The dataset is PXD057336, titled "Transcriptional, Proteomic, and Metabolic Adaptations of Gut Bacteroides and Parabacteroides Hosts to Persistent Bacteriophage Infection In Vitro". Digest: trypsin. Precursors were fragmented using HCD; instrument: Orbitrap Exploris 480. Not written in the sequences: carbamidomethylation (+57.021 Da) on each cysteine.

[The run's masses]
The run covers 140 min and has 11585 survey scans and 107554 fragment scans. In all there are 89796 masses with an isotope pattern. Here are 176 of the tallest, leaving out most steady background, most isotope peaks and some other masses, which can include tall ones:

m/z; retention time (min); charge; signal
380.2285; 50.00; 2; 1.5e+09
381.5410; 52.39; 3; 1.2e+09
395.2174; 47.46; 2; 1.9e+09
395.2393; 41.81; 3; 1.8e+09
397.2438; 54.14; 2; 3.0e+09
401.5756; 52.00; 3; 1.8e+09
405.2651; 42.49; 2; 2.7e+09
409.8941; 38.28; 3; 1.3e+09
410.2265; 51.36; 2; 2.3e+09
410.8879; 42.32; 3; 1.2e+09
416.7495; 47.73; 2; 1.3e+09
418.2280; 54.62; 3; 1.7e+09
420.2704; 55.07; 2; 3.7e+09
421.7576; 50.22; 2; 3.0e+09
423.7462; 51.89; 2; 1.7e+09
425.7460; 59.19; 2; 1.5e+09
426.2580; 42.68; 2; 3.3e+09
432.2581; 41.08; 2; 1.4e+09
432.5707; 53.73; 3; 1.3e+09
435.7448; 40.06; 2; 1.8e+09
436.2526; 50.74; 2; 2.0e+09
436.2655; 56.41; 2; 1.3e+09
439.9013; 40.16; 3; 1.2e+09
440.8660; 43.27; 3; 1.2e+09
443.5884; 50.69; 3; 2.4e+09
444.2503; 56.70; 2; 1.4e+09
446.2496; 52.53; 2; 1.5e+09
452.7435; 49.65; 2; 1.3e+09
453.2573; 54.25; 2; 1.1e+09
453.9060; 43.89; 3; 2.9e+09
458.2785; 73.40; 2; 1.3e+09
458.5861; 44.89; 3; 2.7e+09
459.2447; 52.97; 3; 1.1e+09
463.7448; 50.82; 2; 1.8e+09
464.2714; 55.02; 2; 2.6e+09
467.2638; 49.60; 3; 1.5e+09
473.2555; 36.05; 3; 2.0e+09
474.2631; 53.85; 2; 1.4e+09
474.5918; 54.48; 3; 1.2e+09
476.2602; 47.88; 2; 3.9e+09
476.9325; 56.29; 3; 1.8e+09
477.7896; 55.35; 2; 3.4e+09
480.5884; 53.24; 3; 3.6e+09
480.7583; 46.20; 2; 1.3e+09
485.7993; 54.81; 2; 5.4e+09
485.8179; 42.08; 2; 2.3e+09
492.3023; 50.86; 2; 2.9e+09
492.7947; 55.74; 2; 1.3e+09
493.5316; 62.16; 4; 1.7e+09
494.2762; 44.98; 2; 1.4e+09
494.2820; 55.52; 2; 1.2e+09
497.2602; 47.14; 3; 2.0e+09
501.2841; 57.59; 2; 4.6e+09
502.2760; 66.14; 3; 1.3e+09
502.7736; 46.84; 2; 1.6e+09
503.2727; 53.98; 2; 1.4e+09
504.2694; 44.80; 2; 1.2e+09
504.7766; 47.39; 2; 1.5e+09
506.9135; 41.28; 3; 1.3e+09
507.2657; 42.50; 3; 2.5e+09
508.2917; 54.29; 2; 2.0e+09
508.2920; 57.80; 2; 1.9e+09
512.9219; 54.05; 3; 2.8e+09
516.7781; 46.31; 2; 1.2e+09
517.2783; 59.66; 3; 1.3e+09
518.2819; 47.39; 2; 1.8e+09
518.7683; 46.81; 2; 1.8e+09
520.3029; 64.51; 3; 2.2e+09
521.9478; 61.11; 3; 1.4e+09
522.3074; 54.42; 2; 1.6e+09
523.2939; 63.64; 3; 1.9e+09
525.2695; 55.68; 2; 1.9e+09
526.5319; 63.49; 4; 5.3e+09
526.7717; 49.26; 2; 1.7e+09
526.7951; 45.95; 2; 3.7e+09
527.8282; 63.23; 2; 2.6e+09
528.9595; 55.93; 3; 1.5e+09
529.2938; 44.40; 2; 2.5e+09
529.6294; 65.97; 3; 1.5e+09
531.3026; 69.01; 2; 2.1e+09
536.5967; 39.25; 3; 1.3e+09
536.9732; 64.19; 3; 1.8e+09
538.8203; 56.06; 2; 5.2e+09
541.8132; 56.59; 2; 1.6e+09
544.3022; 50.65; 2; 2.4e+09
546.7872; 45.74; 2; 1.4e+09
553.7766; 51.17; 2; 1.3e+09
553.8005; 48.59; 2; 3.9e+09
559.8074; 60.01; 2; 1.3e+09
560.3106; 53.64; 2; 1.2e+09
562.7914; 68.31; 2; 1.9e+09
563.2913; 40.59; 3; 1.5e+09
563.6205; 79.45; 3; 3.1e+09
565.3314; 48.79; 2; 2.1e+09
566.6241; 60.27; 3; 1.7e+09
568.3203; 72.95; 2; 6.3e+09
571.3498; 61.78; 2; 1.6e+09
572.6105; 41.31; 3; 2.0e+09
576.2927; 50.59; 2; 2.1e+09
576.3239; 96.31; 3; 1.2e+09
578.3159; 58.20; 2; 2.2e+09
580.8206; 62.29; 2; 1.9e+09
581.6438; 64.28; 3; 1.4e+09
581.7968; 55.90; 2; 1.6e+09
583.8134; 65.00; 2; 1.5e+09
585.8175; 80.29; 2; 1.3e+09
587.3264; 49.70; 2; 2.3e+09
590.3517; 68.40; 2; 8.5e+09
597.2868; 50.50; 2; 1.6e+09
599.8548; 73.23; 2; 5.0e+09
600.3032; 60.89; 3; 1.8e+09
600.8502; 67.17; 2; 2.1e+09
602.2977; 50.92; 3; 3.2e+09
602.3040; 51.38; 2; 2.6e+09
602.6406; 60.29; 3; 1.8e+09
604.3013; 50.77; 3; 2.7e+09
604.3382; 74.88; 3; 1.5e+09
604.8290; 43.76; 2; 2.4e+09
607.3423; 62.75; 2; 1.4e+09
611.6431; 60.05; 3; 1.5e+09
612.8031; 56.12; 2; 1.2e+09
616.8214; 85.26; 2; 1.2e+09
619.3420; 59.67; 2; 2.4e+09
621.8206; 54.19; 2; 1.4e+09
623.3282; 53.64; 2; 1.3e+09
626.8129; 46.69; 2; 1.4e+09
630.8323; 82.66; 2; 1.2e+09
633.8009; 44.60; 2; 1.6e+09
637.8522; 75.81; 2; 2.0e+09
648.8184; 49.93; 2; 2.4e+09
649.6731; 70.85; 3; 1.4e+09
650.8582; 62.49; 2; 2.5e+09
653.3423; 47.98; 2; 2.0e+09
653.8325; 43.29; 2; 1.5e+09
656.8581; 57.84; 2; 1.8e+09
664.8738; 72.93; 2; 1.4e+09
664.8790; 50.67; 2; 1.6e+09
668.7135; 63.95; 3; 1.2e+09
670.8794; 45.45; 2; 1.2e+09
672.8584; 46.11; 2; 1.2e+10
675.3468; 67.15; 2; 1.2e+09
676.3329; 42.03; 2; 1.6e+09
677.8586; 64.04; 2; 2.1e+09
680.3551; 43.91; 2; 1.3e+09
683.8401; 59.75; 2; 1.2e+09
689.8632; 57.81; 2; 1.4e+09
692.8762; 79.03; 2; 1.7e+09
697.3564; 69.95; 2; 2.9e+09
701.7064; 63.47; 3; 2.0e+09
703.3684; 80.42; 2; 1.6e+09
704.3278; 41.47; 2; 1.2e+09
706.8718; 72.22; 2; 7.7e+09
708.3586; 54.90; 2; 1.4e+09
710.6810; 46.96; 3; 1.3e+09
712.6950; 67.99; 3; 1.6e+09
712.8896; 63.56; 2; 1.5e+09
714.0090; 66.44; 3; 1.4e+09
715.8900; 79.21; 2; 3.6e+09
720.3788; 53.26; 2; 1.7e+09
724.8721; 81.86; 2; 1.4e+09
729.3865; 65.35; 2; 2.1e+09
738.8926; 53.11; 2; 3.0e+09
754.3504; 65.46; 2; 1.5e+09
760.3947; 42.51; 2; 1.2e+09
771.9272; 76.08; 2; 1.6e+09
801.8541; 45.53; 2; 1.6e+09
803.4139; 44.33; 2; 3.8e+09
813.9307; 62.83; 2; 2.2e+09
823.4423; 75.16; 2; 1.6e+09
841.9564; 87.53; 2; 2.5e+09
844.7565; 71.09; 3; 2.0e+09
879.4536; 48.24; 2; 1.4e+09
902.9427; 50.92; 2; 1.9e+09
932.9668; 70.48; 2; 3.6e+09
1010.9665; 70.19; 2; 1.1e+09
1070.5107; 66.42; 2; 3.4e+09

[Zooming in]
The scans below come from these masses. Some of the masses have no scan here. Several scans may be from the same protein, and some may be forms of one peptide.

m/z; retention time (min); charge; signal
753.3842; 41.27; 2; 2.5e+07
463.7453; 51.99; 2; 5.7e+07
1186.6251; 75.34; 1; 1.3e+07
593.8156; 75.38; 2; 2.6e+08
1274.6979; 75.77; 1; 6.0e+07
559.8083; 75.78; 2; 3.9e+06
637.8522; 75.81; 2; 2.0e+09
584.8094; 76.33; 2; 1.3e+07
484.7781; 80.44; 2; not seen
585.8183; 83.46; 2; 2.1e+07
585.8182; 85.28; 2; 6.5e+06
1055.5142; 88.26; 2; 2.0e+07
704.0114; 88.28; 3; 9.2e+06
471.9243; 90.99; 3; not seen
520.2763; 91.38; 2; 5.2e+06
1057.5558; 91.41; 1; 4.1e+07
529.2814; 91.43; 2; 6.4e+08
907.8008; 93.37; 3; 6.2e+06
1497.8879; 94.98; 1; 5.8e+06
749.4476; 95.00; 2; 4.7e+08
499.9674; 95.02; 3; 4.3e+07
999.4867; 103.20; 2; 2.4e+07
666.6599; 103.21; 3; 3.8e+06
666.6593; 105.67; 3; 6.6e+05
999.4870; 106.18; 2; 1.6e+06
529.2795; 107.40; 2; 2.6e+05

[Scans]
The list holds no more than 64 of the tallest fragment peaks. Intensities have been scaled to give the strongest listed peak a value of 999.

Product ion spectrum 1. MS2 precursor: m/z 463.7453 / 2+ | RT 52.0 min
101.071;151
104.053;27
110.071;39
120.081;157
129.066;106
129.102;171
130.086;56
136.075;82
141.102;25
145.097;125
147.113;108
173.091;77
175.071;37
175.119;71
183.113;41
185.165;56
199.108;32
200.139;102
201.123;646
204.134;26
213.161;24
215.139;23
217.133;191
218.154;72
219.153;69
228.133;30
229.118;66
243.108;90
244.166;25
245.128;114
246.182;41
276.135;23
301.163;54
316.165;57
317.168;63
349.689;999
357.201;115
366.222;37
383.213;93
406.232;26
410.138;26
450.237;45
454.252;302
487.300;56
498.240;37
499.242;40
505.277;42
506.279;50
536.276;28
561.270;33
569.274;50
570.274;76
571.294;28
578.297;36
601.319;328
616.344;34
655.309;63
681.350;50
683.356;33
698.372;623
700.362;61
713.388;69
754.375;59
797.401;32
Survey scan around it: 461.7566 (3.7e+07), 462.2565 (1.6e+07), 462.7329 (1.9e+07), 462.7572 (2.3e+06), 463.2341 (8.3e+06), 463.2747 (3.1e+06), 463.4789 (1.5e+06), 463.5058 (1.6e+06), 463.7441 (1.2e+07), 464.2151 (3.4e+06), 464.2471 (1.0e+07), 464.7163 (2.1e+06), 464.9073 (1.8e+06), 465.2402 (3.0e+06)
Explained peaks: imm(H) = 110.07 | imm(F) = 120.08 | y1+ = 175.12 | a2+ = 201.12 | internal PF-CO = 217.13 | b2+ = 229.12 | internal PF = 245.13 | y5++ = 301.16 | internal PFA = 316.17 | y6++ = 349.69 | y3+ = 383.21 | y7++ = 406.23 | y4+ = 454.25 | y5+ = 601.32 | y6-NH3+ = 681.35 | y6+ = 698.37
Suggested sequence: DLPFAHAR
P(correct): 99%

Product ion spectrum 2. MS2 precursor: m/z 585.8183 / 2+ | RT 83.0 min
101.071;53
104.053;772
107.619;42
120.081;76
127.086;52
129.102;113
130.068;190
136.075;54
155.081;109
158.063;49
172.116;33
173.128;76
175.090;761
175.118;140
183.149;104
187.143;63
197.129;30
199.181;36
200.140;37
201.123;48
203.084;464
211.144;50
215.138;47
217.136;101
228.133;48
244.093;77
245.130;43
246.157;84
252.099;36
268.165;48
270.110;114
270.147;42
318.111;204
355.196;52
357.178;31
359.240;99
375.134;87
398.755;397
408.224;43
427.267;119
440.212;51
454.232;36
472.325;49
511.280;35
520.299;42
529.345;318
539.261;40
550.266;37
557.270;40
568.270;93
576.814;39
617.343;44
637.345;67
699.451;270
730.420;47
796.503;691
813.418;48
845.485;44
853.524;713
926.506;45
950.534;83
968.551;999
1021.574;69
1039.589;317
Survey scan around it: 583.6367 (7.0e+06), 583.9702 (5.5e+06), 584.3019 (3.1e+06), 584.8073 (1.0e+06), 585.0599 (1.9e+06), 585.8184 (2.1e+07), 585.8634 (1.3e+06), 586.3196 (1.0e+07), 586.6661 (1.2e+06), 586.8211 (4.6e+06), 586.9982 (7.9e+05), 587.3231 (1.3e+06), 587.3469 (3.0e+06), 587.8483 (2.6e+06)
Explained peaks: imm(M) = 104.05 | internal GP-CO = 127.09 | internal GP = 155.08 | a2+ = 175.09 | y1+ = 175.12 | internal PL-CO = 183.15 | b2+ = 203.08 | internal PL = 211.14 | internal LGG = 228.13 | internal ADG = 244.09 | y2+ = 246.16 | internal GPL = 268.17 | internal DGP = 270.11 | b3+ = 318.11 | y3+ = 359.24 | b4+ = 375.13 | y8++ = 398.76 | y9++ = 427.27 | y4+ = 472.33 | y11++ = 520.30 | y5+ = 529.35 | precursor-H2O++ = 576.81 | y7+ = 699.45 | y8+ = 796.50 | y9+ = 853.52 | y10-H2O+ = 950.53 | y10+ = 968.55 | y11-H2O+ = 1021.57 | y11+ = 1039.59
Suggested sequence: MADGPLGGLLAR
P(correct): 99%

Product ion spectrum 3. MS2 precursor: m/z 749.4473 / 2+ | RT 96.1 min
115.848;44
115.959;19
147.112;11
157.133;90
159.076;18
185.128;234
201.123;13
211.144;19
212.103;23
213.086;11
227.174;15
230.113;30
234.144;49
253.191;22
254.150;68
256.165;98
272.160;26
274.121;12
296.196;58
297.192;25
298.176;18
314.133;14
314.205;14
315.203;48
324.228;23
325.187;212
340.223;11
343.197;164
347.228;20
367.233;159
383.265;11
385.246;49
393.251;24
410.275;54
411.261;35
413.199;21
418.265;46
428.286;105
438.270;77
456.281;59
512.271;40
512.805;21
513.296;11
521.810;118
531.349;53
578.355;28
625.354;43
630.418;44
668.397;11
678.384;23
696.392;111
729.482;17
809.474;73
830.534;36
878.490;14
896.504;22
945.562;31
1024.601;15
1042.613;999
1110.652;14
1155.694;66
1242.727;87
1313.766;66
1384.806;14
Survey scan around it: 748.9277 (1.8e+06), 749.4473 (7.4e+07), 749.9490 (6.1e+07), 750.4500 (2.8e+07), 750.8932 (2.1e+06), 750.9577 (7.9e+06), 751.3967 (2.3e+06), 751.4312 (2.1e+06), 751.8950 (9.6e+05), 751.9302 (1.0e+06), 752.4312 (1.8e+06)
Explained peaks: y1+ = 147.11 | a2+ = 157.13 | internal AS = 159.08 | b2+ = 185.13 | internal SL = 201.12 | internal LP = 211.14 | internal AAS-H2O = 212.10 | internal PD = 213.09 | internal AAS = 230.11 | y2+ = 234.14 | internal ASL-H2O = 254.15 | b3+ = 256.17 | internal ASL = 272.16 | internal SLP = 298.18 | internal PDT = 314.13 | a4+ = 315.20 | b4-H2O+ = 325.19 | b4+ = 343.20 | y3+ = 347.23 | internal VVLA = 383.27 | internal LAIS = 385.25 | internal SLPD = 413.20 | y4+ = 418.27 | a5+ = 428.29 | b5-H2O+ = 438.27 | b5+ = 456.28 | internal PDTVV = 512.27 | y10-H2O++ = 512.81 | y10-NH3++ = 513.30 | y10++ = 521.81 | y5+ = 531.35 | y11++ = 578.36 | internal PDTVVL = 625.35 | y6+ = 630.42 | y7+ = 729.48 | y8+ = 830.53 | y9+ = 945.56 | y10-H2O+ = 1024.60 | y10+ = 1042.61 | y11+ = 1155.69 | y12+ = 1242.73 | y13+ = 1313.77 | y14+ = 1384.81
Suggested sequence: LAASLPDTVVLAISK
P(correct): 99%

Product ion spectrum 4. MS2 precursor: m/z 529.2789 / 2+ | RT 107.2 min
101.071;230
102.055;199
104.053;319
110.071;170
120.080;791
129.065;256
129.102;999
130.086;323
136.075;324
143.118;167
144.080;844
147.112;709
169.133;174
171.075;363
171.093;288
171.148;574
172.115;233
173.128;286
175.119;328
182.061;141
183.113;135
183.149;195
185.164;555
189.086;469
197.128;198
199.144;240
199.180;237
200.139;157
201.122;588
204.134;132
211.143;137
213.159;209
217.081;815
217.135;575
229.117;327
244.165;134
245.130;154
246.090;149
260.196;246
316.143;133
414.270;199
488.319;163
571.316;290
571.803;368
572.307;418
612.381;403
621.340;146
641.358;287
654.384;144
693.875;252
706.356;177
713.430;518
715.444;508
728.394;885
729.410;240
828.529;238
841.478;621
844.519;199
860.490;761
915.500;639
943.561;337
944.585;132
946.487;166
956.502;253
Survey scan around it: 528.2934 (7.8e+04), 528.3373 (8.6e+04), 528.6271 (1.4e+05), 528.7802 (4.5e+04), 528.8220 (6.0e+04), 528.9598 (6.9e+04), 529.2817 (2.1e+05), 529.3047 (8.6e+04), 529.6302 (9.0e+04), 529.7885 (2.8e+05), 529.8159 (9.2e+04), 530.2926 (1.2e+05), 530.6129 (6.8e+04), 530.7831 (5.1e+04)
Explained peaks: imm(F) = 120.08 | y1-H2O+ = 129.10 | y1-NH3+ = 130.09 | y1+ = 147.11 | a2+ = 189.09 | b2+ = 217.08 | y2+ = 260.20 | y5+ = 641.36 | y6+ = 728.39 | y7+ = 841.48 | y8+ = 956.50
Suggested sequence: TDLSSFFLK
P(correct): 99%

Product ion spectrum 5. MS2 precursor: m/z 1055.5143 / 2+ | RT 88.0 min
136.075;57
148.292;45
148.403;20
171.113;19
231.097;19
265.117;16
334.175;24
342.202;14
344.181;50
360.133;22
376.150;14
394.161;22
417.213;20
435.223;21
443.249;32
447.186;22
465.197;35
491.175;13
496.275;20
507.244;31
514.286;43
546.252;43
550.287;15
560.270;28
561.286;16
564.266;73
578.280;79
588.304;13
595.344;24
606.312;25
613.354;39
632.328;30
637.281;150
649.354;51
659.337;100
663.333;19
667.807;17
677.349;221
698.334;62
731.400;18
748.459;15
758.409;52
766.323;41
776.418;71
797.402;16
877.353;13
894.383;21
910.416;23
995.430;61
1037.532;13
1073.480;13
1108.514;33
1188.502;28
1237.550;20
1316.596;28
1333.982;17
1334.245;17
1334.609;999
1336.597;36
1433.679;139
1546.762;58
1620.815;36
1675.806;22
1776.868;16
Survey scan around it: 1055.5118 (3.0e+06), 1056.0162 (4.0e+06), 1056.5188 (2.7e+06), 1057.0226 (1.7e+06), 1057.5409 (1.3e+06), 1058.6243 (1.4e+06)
Explained peaks: imm(Y) = 136.08 | b2+ = 171.11 | internal TE = 231.10 | internal YT = 265.12 | b3+ = 334.18 | internal ELV = 342.20 | internal TEL = 344.18 | internal PDY = 376.15 | internal YTE = 394.16 | b4-H2O+ = 417.21 | b4+ = 435.22 | internal TELV = 443.25 | internal AYTE = 465.20 | internal PDYD = 491.18 | internal YTEL = 507.24 | b5-H2O+ = 546.25 | b5+ = 564.27 | y5+ = 637.28 | a6+ = 649.35 | b6-H2O+ = 659.34 | y11++ = 667.81 | b6+ = 677.35 | internal PEITQE = 698.33 | b7-H2O+ = 758.41 | y6+ = 766.32 | b7+ = 776.42 | y7-NH3+ = 877.35 | y7+ = 894.38 | y8+ = 995.43 | y9+ = 1108.51 | y10+ = 1237.55 | y11-H2O+ = 1316.60 | y11+ = 1334.61 | y12+ = 1433.68 | y13+ = 1546.76 | y14+ = 1675.81
Suggested sequence: VAYTELVPEITQEPDYDK
P(correct): 99%

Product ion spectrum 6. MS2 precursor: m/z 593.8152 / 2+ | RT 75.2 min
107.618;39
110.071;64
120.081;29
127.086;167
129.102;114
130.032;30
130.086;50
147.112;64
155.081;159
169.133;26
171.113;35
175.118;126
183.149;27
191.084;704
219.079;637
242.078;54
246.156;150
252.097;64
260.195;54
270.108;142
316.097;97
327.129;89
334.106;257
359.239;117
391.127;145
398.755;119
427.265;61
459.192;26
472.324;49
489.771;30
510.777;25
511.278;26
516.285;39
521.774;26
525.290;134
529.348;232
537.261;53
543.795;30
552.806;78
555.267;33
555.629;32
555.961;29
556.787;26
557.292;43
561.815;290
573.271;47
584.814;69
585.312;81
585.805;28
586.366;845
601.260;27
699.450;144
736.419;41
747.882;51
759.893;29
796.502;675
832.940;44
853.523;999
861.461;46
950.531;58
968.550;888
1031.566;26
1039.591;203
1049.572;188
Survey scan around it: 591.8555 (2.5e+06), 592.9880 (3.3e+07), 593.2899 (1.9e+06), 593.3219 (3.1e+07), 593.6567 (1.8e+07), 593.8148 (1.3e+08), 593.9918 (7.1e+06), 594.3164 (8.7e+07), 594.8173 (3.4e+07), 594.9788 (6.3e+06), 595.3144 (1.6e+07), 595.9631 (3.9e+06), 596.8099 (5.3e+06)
Against scan 2, the neutral mass is about 15.99 Da heavier. Recurring here: scan 2's y5+, y7+, y8+, y8++, y9+, y9++, y10+ and y11+. Moved by the same mass: that scan's b2+ to 219.08, b3+ to 334.11, b4+ to 391.13.
Explained peaks: b2-CH4SO+ = 155.08 | internal LG = 171.11 | y1+ = 175.12 | a2+ = 191.08 | b2+ = 219.08 | y2+ = 246.16 | b3-CH4SO+ = 270.11 | b3-H2O+ = 316.10 | b4-CH4SO+ = 327.13 | b3+ = 334.11 | y3+ = 359.24 | b4+ = 391.13 | y8++ = 398.76 | y9++ = 427.27 | y4+ = 472.32 | y5+ = 529.35 | precursor-CH4SO++ = 561.82 | a6+ = 573.27 | precursor-H2O++ = 584.81 | precursor-H2O++ M+1 = 585.31 | y6+ = 586.37 | b6+ = 601.26 | y7+ = 699.45 | y8+ = 796.50 | y9+ = 853.52 | y10-H2O+ = 950.53 | y10+ = 968.55 | y11+ = 1039.59
Suggested sequence: M(+15.99)ADGPLGGLLAR
P(correct): 99%

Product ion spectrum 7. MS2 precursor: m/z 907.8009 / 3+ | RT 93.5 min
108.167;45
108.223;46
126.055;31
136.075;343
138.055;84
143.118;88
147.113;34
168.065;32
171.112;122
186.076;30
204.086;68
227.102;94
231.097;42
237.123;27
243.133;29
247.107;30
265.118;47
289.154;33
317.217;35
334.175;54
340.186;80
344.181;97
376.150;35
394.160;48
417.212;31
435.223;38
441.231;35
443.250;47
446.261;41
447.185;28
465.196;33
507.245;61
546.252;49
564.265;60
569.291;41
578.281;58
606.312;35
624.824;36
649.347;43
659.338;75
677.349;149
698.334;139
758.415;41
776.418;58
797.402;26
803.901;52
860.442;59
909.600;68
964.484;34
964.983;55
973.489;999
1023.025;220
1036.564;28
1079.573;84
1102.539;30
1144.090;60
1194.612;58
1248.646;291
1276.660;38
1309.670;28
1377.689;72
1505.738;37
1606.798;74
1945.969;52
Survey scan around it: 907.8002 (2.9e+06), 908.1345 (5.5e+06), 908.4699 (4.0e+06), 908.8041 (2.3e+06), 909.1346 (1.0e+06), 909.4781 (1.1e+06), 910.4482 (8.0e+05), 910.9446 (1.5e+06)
Compared with scan 5, the neutral mass is about 611.37 Da heavier. The peaks in common include that scan's b2+, b3+, b4+, b5+, b6+ and b7+. Moved by the same mass: scan 5's y5+ to 1248.65 (y11+ here), y6+ to 1377.69 (y12+ here), y7+ to 1505.74 (y13+ here), y8+ to 1606.80 (y14+ here), y11+ to 1945.97 (y17+ here).
Explained peaks: imm(Y) = 136.08 | a2+ = 143.12 | y1+ = 147.11 | b2+ = 171.11 | internal PE = 227.10 | internal TE = 231.10 | internal YT-CO = 237.12 | internal EL = 243.13 | internal YT-H2O = 247.11 | internal YT = 265.12 | y3+ = 317.22 | b3+ = 334.18 | internal PEI = 340.19 | internal TEL = 344.18 | internal PDY = 376.15 | internal YTE = 394.16 | b4-H2O+ = 417.21 | b4+ = 435.22 | internal PEIT = 441.23 | internal TELV = 443.25 | y4+ = 446.26 | internal AYTE = 465.20 | internal YTEL = 507.25 | b5-H2O+ = 546.25 | b5+ = 564.27 | internal PEITQ = 569.29 | y11++ = 624.82 | b6-H2O+ = 659.34 | b6+ = 677.35 | internal PEITQE = 698.33 | b7+ = 776.42 | y14++ = 803.90 | y15++ = 860.44 | y17-H2O++ = 964.48 | y17-NH3++ = 964.98 | y17++ = 973.49 | y18++ = 1023.03 | y9+ = 1036.56 | y19++ = 1079.57 | y20++ = 1144.09 | y21++ = 1194.61 | y11+ = 1248.65 | y12+ = 1377.69 | y13+ = 1505.74 | y14+ = 1606.80 | y17+ = 1945.97
Suggested sequence: VAYTELVPEITQEPDYDKAIEAVK
P(correct): 99%

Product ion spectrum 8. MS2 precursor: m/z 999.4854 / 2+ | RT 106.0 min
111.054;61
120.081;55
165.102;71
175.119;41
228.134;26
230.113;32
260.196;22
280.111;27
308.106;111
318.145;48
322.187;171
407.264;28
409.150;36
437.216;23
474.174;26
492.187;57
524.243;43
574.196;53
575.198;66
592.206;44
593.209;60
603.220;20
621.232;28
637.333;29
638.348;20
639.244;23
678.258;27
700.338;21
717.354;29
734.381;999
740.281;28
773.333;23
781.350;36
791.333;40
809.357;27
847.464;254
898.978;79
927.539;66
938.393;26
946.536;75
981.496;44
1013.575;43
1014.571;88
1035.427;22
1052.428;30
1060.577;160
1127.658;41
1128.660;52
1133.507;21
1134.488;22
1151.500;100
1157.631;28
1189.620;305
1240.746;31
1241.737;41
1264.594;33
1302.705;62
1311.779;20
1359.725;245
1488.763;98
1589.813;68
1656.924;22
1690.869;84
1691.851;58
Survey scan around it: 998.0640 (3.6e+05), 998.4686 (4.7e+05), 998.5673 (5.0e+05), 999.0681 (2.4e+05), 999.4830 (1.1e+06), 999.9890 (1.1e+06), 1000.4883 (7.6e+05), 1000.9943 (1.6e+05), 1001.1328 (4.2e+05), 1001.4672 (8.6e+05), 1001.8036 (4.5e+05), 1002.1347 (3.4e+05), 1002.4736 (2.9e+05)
Explained peaks: imm(F) = 120.08 | y1+ = 175.12 | a2+ = 280.11 | b2+ = 308.11 | y2+ = 322.19 | b3+ = 409.15 | y3+ = 437.22 | b4-H2O+ = 492.19 | y4+ = 524.24 | b5-H2O+ = 621.23 | y5+ = 637.33 | b5+ = 639.24 | b6-H2O+ = 678.26 | y6-NH3+ = 717.35 | y6+ = 734.38 | a7+ = 781.35 | b7-H2O+ = 791.33 | b7+ = 809.36 | y7+ = 847.46 | b8+ = 938.39 | y8+ = 946.54 | b9+ = 1052.43 | y9+ = 1060.58 | b10-NH3+ = 1134.49 | b10+ = 1151.50 | y10+ = 1189.62 | b11+ = 1264.59 | y11+ = 1302.71 | y12+ = 1359.73 | y13+ = 1488.76 | y14+ = 1589.81 | y15+ = 1690.87
Suggested sequence: FCTTEGIENVIPLSDFR
P(correct): 99%

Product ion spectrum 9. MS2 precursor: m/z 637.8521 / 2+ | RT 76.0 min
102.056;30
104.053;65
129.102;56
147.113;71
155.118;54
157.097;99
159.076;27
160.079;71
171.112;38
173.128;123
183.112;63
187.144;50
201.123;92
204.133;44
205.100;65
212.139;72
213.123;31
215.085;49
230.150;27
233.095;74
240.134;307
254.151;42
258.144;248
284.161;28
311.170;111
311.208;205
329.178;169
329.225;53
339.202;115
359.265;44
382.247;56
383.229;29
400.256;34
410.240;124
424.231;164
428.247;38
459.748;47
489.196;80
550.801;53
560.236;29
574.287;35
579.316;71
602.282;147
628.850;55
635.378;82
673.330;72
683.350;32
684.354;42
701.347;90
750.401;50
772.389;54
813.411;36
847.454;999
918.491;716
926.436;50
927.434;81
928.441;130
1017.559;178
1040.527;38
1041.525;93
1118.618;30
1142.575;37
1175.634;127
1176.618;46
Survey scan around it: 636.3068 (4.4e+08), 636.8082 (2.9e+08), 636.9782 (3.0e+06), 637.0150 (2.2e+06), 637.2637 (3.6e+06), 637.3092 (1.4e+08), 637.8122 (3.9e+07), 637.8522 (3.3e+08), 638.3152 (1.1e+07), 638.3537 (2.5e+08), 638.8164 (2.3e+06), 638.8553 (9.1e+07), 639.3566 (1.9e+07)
Explained peaks: imm(E) = 102.06 | a2+ = 129.10 | y1+ = 147.11 | b2+ = 157.10 | internal GT = 159.08 | internal VA = 171.11 | internal TV-CO = 173.13 | internal TV-H2O = 183.11 | internal TV = 201.12 | a3+ = 230.15 | b3-H2O+ = 240.13 | b3+ = 258.14 | b4-H2O+ = 339.20 | y3+ = 359.27 | a5+ = 400.26 | b5-H2O+ = 410.24 | y7++ = 424.23 | b5+ = 428.25 | y8++ = 459.75 | internal PDFE = 489.20 | y10-H2O++ = 550.80 | y11-H2O++ = 579.32 | internal PDFEL = 602.28 | precursor-H2O++ = 628.85 | y5+ = 635.38 | internal PDFELV = 701.35 | y6+ = 750.40 | y7+ = 847.45 | y8+ = 918.49 | y9+ = 1017.56 | y11+ = 1175.63
Suggested sequence: VGTVAPDFELVK
P(correct): 99%

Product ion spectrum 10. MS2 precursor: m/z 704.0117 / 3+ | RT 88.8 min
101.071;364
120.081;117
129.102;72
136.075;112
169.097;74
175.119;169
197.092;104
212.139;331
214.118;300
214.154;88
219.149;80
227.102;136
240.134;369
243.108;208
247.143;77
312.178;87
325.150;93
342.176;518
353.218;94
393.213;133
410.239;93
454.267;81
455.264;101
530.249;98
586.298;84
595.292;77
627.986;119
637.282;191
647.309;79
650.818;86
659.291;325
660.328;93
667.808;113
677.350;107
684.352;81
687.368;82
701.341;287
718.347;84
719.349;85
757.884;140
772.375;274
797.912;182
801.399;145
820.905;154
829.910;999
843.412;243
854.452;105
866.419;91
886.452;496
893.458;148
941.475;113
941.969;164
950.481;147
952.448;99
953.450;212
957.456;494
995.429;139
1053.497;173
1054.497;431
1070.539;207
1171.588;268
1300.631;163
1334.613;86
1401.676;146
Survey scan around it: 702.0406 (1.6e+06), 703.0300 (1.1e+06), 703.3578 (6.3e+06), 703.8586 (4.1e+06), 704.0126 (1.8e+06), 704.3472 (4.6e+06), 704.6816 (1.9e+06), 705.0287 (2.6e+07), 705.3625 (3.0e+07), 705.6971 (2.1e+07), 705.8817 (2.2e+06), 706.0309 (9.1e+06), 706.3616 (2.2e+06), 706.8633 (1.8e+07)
Same neutral mass as scan 5, at another charge. Recurring here: that scan's b6+, y5+, y8+, y11+ and y11++.
Explained peaks: imm(Q) = 101.07 | y1-H2O+ = 129.10 | imm(Y) = 136.08 | y5+ = 637.28 | y16+++ = 647.31 | y11-NH3++ = 659.29 | y11++ = 667.81 | b6+ = 677.35 | y8+ = 995.43 | y11+ = 1334.61
Suggested sequence: VAYTELVPEITQEPDYDK
P(correct): 60%

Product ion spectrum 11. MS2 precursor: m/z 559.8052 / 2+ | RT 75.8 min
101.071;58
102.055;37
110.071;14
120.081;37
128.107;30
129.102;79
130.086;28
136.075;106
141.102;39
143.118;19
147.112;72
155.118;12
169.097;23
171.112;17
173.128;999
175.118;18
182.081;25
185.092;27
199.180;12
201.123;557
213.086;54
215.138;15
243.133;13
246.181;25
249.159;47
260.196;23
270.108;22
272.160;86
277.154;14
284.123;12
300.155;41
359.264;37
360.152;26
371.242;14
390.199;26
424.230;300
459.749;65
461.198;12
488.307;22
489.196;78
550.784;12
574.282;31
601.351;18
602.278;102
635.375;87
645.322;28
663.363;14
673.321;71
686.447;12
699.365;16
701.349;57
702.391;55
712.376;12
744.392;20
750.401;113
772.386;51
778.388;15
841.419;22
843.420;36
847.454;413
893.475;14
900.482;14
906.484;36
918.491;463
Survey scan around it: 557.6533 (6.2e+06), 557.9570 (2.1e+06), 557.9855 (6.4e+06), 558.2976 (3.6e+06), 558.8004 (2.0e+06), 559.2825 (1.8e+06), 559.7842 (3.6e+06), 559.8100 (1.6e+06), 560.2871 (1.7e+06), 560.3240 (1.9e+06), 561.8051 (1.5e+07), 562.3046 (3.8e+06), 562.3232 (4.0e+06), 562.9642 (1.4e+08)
Relative to scan 9, this peptide measures about 156.09 Da lighter. Recurring here: scan 9's y1+, y3+, y5+, y6+, y7+, y7++, y8+ and y8++. Moved by the same mass: scan 9's b5+ to 272.16 (b3+ here).
Explained peaks: imm(E) = 102.06 | imm(F) = 120.08 | y1-H2O+ = 129.10 | y1-NH3+ = 130.09 | internal AP-CO = 141.10 | internal VA-CO = 143.12 | y1+ = 147.11 | internal AP = 169.10 | internal VA = 171.11 | a2+ = 173.13 | internal PD-CO = 185.09 | b2+ = 201.12 | internal PD = 213.09 | internal EL-CO = 215.14 | internal EL = 243.13 | y2+ = 246.18 | b3+ = 272.16 | internal APD = 284.12 | y3+ = 359.26 | internal PDF = 360.15 | internal FEL = 390.20 | y7++ = 424.23 | y8++ = 459.75 | y4+ = 488.31 | internal PDFE = 489.20 | internal PDFEL = 602.28 | y5+ = 635.38 | internal PDFELV = 701.35 | y6+ = 750.40 | y7+ = 847.45 | y8-H2O+ = 900.48 | y8+ = 918.49
Suggested sequence: TVAPDFELVK
P(correct): 99%

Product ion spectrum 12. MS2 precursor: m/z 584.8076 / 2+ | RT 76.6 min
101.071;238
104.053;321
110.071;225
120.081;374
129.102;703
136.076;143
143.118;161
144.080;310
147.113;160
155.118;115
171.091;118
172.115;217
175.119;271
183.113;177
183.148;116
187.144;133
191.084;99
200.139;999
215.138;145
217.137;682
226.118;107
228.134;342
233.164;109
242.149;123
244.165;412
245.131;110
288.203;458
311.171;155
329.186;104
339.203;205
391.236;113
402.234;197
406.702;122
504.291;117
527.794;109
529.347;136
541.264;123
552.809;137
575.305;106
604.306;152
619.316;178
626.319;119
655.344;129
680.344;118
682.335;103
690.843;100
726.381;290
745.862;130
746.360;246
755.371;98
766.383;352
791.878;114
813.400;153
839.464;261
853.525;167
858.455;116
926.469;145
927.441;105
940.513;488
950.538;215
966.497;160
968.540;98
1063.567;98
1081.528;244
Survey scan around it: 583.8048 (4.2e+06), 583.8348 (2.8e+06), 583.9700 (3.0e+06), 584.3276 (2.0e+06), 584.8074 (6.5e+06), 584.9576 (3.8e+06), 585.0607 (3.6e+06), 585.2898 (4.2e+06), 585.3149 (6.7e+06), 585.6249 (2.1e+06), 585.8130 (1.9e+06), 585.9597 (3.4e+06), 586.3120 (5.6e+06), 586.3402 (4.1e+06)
Explained peaks: imm(M) = 104.05 | y1+ = 175.12 | a2+ = 191.08 | y5+ = 529.35 | precursor-CH4SO++ = 552.81 | y9+ = 853.53 | y10+ = 950.54
Suggested sequence: M(+15.99)AD(-18.01)GPLGGLLAR
P(correct): 40%

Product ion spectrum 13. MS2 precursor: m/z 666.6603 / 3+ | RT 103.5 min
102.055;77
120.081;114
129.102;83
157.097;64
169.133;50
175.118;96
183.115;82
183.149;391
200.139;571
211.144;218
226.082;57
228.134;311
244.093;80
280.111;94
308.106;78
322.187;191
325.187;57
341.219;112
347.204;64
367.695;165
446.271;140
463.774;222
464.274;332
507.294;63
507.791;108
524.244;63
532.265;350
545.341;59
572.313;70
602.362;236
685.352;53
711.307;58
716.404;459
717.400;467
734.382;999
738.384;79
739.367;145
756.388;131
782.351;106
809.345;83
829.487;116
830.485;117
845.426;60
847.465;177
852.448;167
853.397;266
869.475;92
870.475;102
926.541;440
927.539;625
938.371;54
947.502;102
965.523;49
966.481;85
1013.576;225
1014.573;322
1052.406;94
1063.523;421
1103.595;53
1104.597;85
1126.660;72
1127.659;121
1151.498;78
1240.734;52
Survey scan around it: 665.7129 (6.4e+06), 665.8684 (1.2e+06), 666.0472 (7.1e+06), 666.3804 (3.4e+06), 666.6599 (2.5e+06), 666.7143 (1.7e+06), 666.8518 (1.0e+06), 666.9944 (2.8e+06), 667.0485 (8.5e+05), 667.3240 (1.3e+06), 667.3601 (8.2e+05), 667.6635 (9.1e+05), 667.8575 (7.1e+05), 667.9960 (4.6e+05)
The same neutral mass as scan 8, in a different charge state, but 2 min earlier. The peaks in common include scan 8's b2+, b7+, b10+, y1+, y2+, y4+, y6+ and y7+.
Explained peaks: imm(E) = 102.06 | imm(F) = 120.08 | y1+ = 175.12 | a2+ = 280.11 | b2+ = 308.11 | y2+ = 322.19 | y6++ = 367.70 | y4+ = 524.24 | y6+ = 734.38 | b7+ = 809.35 | y7+ = 847.47 | b10+ = 1151.50
Suggested sequence: FCTTEGIENVIPLSDFR
P(correct): 90%
Probable co-eluting peptide: NLLENTALLSPINGVVTAR (3+, m/z 665.71): b2+ = 228.13 | b3+ = 341.22 | y3+ = 347.20 | y4+ = 446.27 | y5+ = 545.34 | y6+ = 602.36 | b6+ = 685.35 | y7+ = 716.40 | b7+ = 756.39 | y8+ = 829.49 | b8+ = 869.48 | y9+ = 926.54 | y10+ = 1013.58 | y11+ = 1126.66

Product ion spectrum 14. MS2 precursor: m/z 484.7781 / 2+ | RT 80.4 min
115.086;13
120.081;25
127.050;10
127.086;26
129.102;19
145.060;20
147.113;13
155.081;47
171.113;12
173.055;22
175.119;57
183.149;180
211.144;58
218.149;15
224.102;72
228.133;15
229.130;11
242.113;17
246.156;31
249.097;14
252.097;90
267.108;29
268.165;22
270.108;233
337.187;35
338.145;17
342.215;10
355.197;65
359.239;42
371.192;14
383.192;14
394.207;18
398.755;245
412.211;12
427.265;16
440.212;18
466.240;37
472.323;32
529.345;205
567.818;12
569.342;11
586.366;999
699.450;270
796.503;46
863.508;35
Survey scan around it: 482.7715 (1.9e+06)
Compared with scan 2, this peptide measures about 202.08 Da lighter. Recurring here: scan 2's y2+, y3+, y4+, y5+, y7+, y8+, y8++ and y9++. Moved by the same mass: that scan's b4+ to 173.06 (b2+ here).
Explained peaks: internal GP-CO = 127.09 | a2+ = 145.06 | internal GP = 155.08 | internal LG = 171.11 | b2+ = 173.06 | y1+ = 175.12 | internal PL-CO = 183.15 | internal PL = 211.14 | internal LGG = 228.13 | y2-NH3+ = 229.13 | a3+ = 242.11 | y2+ = 246.16 | b3-H2O+ = 252.10 | internal GPL = 268.17 | b3+ = 270.11 | y3-NH3+ = 342.22 | a4+ = 355.20 | y3+ = 359.24 | b4+ = 383.19 | y8++ = 398.76 | y9++ = 427.27 | b5+ = 440.21 | y4+ = 472.32 | y5+ = 529.35 | y6-NH3+ = 569.34 | y6+ = 586.37 | y7+ = 699.45 | y8+ = 796.50
Suggested sequence: DGPLGGLLAR
P(correct): 99%

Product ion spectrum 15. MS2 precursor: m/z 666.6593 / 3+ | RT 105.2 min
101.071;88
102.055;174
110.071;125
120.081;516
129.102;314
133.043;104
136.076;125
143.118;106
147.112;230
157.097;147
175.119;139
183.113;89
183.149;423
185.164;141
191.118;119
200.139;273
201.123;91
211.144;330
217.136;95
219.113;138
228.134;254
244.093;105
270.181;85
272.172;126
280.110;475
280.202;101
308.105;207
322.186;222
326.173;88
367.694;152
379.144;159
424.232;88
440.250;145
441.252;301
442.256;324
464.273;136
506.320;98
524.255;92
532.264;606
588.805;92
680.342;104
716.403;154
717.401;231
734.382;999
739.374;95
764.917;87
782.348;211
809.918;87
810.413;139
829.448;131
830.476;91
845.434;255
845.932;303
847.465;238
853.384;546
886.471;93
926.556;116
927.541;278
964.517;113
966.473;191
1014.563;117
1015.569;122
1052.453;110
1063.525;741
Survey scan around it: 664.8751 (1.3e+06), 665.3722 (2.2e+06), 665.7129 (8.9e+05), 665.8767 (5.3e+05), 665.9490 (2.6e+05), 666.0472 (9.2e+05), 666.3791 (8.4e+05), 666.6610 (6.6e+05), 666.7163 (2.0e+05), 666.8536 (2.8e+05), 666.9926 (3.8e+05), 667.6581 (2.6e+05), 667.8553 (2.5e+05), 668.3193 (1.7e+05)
Same neutral mass as scan 8, in a different charge state. Recurring here: that scan's b2+, y1+, y2+, y6+ and y7+.
Explained peaks: imm(E) = 102.06 | imm(F) = 120.08 | imm(C(cam)) = 133.04 | y1+ = 175.12 | y3++ = 219.11 | a2+ = 280.11 | b2+ = 308.11 | y2+ = 322.19 | y6++ = 367.69 | y7++ = 424.23 | y6+ = 734.38 | y7-H2O+ = 829.45 | y15++ = 845.93 | y7+ = 847.47
Suggested sequence: FCTTEGIENVIPLSDFR
P(correct): 99%

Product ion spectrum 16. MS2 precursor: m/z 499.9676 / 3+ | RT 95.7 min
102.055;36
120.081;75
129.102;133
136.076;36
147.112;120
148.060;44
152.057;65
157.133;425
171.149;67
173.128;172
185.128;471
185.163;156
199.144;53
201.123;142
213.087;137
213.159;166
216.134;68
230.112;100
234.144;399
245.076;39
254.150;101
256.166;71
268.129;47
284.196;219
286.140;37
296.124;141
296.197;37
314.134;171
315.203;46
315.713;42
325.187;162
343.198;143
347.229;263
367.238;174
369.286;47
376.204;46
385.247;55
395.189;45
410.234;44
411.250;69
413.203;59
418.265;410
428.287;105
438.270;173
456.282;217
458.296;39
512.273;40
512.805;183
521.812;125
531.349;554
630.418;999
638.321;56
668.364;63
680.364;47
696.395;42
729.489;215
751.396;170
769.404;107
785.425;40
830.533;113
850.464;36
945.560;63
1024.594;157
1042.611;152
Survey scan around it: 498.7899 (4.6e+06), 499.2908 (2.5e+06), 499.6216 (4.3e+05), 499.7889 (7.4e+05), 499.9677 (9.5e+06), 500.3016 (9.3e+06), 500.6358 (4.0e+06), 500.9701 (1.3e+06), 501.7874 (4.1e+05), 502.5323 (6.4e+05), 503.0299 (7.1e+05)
Same neutral mass as scan 3, at another charge and at about the same time. Recurring here: scan 3's y4+, y5+, y6+, y7+, y8+, y9+, y10+ and y10++.
Explained peaks: y1-H2O+ = 129.10 | y1+ = 147.11 | a2+ = 157.13 | internal VV-CO = 171.15 | b2+ = 185.13 | internal VL-CO = 185.16 | internal VV = 199.14 | y4-NH3++ = 201.12 | internal PD = 213.09 | internal VL = 213.16 | y2-H2O+ = 216.13 | internal AAS = 230.11 | y2+ = 234.14 | b3+ = 256.17 | internal VLA = 284.20 | internal PDT-H2O = 296.12 | internal PDT = 314.13 | a4+ = 315.20 | y6++ = 315.71 | b4-H2O+ = 325.19 | b4+ = 343.20 | y3+ = 347.23 | internal LAIS = 385.25 | internal SLPD = 413.20 | y4+ = 418.27 | a5+ = 428.29 | b5-H2O+ = 438.27 | b5+ = 456.28 | internal PDTVV = 512.27 | y10-H2O++ = 512.81 | y10++ = 521.81 | y5+ = 531.35 | y6+ = 630.42 | b7+ = 668.36 | y7+ = 729.49 | b8-H2O+ = 751.40 | b8+ = 769.40 | y8+ = 830.53 | b9-H2O+ = 850.46 | y9+ = 945.56 | y10-H2O+ = 1024.59 | y10+ = 1042.61
Suggested sequence: LAASLPDTVVLAISK
P(correct): 99%

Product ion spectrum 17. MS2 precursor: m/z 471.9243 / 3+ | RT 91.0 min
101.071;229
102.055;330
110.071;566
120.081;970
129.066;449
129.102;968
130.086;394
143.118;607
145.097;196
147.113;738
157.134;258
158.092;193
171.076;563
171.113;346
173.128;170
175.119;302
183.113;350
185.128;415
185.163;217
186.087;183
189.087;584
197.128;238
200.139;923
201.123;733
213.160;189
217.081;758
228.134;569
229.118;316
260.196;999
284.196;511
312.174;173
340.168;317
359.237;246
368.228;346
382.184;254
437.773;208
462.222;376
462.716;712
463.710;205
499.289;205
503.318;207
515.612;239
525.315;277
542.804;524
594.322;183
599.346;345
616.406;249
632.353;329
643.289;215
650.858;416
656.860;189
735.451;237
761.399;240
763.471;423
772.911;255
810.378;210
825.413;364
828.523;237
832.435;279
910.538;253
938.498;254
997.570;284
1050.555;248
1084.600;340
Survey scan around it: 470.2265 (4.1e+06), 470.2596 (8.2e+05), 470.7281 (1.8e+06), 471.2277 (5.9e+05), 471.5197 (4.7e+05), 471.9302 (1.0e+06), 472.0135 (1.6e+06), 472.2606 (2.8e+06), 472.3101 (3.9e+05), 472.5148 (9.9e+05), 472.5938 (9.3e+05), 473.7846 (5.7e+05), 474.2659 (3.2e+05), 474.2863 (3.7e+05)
Against scan 4, this peptide measures about 356.21 Da heavier. Recurring here: that scan's b2+, y1+ and y2+. Moved by the same mass: scan 4's y5+ to 997.57 (y8+ here), y6+ to 1084.60 (y9+ here).
Explained peaks: imm(F) = 120.08 | y1-H2O+ = 129.10 | y1-NH3+ = 130.09 | y1+ = 147.11 | a2+ = 189.09 | b2+ = 217.08 | y2+ = 260.20 | y8++ = 499.29 | y4+ = 503.32 | y9++ = 542.80 | y10++ = 599.35 | y5+ = 616.41 | y11++ = 656.86 | y6+ = 763.47 | y7+ = 910.54 | y8+ = 997.57 | y9+ = 1084.60
Suggested sequence: TDLSSFFLKDLK
P(correct): 99%
Probable co-eluting peptide: LGANLLAECLALR (3+, m/z 471.93): b2+ = 171.11 | y1+ = 175.12 | y3+ = 359.24 | y5+ = 632.35 | y6+ = 761.40 | y7+ = 832.44

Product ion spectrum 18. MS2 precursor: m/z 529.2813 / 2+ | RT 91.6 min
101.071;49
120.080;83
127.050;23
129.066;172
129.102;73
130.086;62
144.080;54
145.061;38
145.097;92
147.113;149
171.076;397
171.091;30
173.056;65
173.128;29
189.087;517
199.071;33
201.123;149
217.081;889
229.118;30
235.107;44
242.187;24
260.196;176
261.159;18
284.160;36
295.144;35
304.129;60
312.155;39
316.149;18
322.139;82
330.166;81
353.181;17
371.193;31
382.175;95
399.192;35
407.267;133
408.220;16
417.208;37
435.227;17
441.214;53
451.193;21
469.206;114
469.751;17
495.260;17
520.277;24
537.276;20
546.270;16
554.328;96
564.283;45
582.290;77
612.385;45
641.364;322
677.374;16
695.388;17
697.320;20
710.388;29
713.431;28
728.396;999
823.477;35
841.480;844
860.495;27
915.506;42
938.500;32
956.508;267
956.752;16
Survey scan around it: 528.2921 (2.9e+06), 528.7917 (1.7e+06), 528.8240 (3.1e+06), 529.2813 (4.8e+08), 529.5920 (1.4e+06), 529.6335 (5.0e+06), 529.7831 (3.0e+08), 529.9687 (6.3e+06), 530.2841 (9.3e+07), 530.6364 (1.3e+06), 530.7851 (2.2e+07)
Same precursor as scan 4, but 16 min earlier. The peaks in common include scan 4's b2+, y1+, y2+, y5+, y6+, y7+ and y8+.
Explained peaks: imm(F) = 120.08 | y1-H2O+ = 129.10 | y1-NH3+ = 130.09 | y1+ = 147.11 | internal LS-CO = 173.13 | a2+ = 189.09 | b2-H2O+ = 199.07 | internal LS = 201.12 | b2+ = 217.08 | internal DL = 229.12 | internal SF = 235.11 | y2-H2O+ = 242.19 | y2+ = 260.20 | internal FL = 261.16 | internal FF = 295.14 | internal SSF-H2O = 304.13 | b3-H2O+ = 312.16 | internal DLS = 316.15 | internal SSF = 322.14 | b3+ = 330.17 | internal SFF = 382.18 | y3+ = 407.27 | internal SSFF = 469.21 | y8-H2O++ = 469.75 | internal SFFL = 495.26 | precursor-H2O++ = 520.28 | y4+ = 554.33 | y5+ = 641.36 | y6-H2O+ = 710.39 | y6+ = 728.40 | y7-H2O+ = 823.48 | y7+ = 841.48 | y8-H2O+ = 938.50 | y8+ = 956.51
Suggested sequence: TDLSSFFLK
P(correct): 99%

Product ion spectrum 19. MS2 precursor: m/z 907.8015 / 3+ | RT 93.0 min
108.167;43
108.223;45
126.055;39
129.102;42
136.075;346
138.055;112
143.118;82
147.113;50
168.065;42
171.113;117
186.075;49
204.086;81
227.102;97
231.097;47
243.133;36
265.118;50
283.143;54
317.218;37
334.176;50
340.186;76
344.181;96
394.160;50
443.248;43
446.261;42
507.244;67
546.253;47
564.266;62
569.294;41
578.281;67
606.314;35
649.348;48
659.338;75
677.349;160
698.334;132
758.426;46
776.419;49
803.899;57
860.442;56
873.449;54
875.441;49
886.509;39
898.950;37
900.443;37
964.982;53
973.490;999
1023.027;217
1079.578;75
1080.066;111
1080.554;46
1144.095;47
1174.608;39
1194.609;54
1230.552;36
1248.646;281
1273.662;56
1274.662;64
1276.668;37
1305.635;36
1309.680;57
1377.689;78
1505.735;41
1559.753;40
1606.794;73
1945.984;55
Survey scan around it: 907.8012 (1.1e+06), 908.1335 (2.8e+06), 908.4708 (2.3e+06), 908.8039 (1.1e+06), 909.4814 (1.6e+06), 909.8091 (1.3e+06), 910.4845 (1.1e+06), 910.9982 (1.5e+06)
Same precursor as scan 7 and at about the same time. Shared peaks include that scan's y14+, y14++, y15++, y17+, y17++, y18++, y20++ and y21++.
Explained peaks: y1-H2O+ = 129.10 | imm(Y) = 136.08 | a2+ = 143.12 | y1+ = 147.11 | b2+ = 171.11 | internal PE = 227.10 | internal TE = 231.10 | internal EL = 243.13 | internal YT = 265.12 | y3+ = 317.22 | b3+ = 334.18 | internal PEI = 340.19 | internal TEL = 344.18 | internal YTE = 394.16 | internal TELV = 443.25 | y4+ = 446.26 | internal YTEL = 507.24 | b5-H2O+ = 546.25 | b5+ = 564.27 | internal PEITQ = 569.29 | b6-H2O+ = 659.34 | b6+ = 677.35 | internal PEITQE = 698.33 | b7+ = 776.42 | y14++ = 803.90 | y15++ = 860.44 | y17-NH3++ = 964.98 | y17++ = 973.49 | y18++ = 1023.03 | y20++ = 1144.10 | y21++ = 1194.61 | y11+ = 1248.65 | y12+ = 1377.69 | y13+ = 1505.74 | y14+ = 1606.79 | y17+ = 1945.98
Suggested sequence: VAYTELVPEITQEPDYDKAIEAVK
P(correct): 99%

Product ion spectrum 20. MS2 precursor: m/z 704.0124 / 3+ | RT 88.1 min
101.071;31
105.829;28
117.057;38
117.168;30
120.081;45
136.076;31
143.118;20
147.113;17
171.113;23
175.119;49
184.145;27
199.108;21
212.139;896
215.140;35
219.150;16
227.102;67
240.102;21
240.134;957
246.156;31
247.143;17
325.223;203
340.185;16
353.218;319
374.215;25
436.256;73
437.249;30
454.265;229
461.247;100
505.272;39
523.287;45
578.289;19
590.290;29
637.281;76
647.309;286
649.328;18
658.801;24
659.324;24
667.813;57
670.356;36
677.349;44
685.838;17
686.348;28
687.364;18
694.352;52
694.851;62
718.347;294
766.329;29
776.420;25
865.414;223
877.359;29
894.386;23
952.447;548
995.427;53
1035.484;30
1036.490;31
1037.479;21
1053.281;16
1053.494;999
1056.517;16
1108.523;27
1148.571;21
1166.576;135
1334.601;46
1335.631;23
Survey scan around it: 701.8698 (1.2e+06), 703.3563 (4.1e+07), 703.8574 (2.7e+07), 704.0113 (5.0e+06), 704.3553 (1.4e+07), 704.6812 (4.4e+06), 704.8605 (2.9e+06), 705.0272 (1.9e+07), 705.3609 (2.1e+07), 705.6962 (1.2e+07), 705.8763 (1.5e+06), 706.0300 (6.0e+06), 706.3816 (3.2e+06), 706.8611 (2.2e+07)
Same neutral mass as scan 5, at another charge and at about the same time. The peaks in common include that scan's b7+, y5+, y6+, y7+, y8+, y9+, y11+ and y11++.
Explained peaks: imm(Q) = 101.07 | imm(Y) = 136.08 | a2+ = 143.12 | y1+ = 147.11 | b2+ = 171.11 | y5+ = 637.28 | y16+++ = 647.31 | y11-H2O++ = 658.80 | y11++ = 667.81 | b6+ = 677.35 | y6+ = 766.33 | b7+ = 776.42 | y7-NH3+ = 877.36 | y7+ = 894.39 | y8+ = 995.43 | y9+ = 1108.52 | y11+ = 1334.60
Suggested sequence: VAYTELVPEITQEPDYDK
P(correct): 90%

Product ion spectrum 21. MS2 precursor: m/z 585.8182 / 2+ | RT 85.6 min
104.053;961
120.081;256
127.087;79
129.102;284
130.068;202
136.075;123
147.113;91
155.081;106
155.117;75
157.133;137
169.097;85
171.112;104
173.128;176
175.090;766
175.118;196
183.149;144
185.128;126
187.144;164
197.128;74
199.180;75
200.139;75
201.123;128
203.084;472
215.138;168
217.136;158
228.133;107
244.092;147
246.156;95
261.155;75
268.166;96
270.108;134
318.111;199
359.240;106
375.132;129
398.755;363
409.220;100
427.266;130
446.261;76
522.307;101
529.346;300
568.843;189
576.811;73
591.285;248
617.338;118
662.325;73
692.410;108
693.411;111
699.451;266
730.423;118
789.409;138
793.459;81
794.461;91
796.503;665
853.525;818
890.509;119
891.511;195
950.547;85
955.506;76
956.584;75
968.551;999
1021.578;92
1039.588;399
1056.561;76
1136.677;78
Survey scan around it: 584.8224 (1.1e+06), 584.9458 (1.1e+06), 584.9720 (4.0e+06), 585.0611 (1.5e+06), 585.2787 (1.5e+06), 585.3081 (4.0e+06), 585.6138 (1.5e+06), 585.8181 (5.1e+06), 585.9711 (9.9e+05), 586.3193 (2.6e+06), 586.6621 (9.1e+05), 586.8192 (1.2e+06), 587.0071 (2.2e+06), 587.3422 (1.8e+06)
Same precursor as scan 2, but 3 min later. Shared peaks include that scan's y5+, y7+, y8+, y8++, y9+, y9++, y10+ and y11+.
Explained peaks: imm(M) = 104.05 | internal GP-CO = 127.09 | internal GP = 155.08 | internal LG = 171.11 | a2+ = 175.09 | y1+ = 175.12 | b2+ = 203.08 | internal LGG = 228.13 | internal ADG = 244.09 | y2+ = 246.16 | internal GPL = 268.17 | internal DGP = 270.11 | b3+ = 318.11 | y3+ = 359.24 | b4+ = 375.13 | y8++ = 398.76 | y9++ = 427.27 | y5+ = 529.35 | precursor-H2O++ = 576.81 | y7+ = 699.45 | y8+ = 796.50 | y9+ = 853.53 | y10-H2O+ = 950.55 | y10+ = 968.55 | y11-H2O+ = 1021.58 | y11+ = 1039.59
Suggested sequence: MADGPLGGLLAR
P(correct): 99%
Probable co-eluting peptide: LAMENTTTPTGLIFSR (3+, m/z 584.64): b2+ = 185.13 | y3+ = 409.22 | y4+ = 522.31 | y6+ = 692.41 | y7+ = 793.46 | y8+ = 890.51

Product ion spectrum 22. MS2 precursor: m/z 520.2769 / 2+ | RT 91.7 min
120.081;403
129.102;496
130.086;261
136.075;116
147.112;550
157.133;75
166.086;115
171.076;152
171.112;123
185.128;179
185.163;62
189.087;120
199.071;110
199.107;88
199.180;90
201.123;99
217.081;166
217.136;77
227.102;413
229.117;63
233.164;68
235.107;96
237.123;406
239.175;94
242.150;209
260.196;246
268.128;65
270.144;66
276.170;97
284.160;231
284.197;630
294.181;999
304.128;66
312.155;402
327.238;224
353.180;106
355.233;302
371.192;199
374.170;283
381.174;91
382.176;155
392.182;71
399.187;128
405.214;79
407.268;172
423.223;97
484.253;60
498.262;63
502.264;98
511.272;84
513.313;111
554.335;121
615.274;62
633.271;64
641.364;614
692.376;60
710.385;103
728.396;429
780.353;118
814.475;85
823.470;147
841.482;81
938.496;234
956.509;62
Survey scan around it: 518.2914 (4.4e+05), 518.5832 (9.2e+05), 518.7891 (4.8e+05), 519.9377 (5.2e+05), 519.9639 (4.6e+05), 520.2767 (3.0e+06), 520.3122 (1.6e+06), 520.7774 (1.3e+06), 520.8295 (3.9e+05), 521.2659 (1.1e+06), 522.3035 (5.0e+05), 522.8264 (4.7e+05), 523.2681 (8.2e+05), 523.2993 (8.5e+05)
Explained peaks: imm(F) = 120.08 | y1-H2O+ = 129.10 | y1-NH3+ = 130.09 | y1+ = 147.11 | a2+ = 171.08 | b2+ = 199.07 | y2+ = 260.20 | a3+ = 284.16 | b3+ = 312.16 | a4+ = 371.19 | b4-H2O+ = 381.17 | internal SFF = 382.18 | b4+ = 399.19 | y3+ = 407.27 | precursor-H2O++ = 511.27 | y4+ = 554.34 | b6-H2O+ = 615.27 | y5+ = 641.36 | y6-H2O+ = 710.39 | y6+ = 728.40 | b7+ = 780.35 | y7-H2O+ = 823.47 | y7+ = 841.48 | y8+ = 938.50
Suggested sequence: TD(-18.01)LSSFFLK
P(correct): 25%
Other candidates: T(-18.01)DLSSFFLK [25%]; TDLS(-18.01)SFFLK [20%]
The doubt is over which residue is modified.

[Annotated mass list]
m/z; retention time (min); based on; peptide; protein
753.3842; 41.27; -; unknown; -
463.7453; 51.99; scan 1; DLPFAHAR; a variant or close relative of tpx
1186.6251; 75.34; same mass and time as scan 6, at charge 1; M(+15.99)ADGPLGGLLAR; tpx
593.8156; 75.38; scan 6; M(+15.99)ADGPLGGLLAR; tpx
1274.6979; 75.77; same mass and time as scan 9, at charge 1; VGTVAPDFELVK; tpx
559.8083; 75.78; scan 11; TVAPDFELVK; tpx
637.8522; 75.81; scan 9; VGTVAPDFELVK; tpx
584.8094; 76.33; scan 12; M(+15.99)AD(-18.01)GPLGGLLAR (only a guess); tpx, if the peptide is right
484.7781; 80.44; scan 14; DGPLGGLLAR; tpx
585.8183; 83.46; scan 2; MADGPLGGLLAR; tpx
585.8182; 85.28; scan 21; MADGPLGGLLAR; tpx
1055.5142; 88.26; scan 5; VAYTELVPEITQEPDYDK; tpx
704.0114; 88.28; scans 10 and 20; VAYTELVPEITQEPDYDK; tpx
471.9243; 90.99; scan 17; TDLSSFFLKDLK; tpx
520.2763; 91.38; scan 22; TD(-18.01)LSSFFLK (only a guess); tpx, if the peptide is right
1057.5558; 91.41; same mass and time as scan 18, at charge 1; TDLSSFFLK; tpx
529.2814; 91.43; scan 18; TDLSSFFLK; tpx
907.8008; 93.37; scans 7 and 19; VAYTELVPEITQEPDYDKAIEAVK; tpx
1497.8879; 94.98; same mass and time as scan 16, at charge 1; LAASLPDTVVLAISK; tpx
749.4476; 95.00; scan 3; LAASLPDTVVLAISK; tpx
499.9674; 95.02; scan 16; LAASLPDTVVLAISK; tpx
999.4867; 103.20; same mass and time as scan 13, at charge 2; FCTTEGIENVIPLSDFR; tpx
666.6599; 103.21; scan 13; FCTTEGIENVIPLSDFR; tpx
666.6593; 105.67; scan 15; FCTTEGIENVIPLSDFR; tpx
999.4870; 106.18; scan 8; FCTTEGIENVIPLSDFR; tpx
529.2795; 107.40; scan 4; TDLSSFFLK; tpx

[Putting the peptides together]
- Scans 1, 2, 3, 4, 5, 6, 7, 8, 9, 11, 13, 14, 15, 16, 17, 18, 19, 20 and 21: 11 peptides of Thiol peroxidase (tpx, A0A412XU27, Bacteroides intestinalis) or of its close relatives. Scans 10, 12 and 22 may belong here too.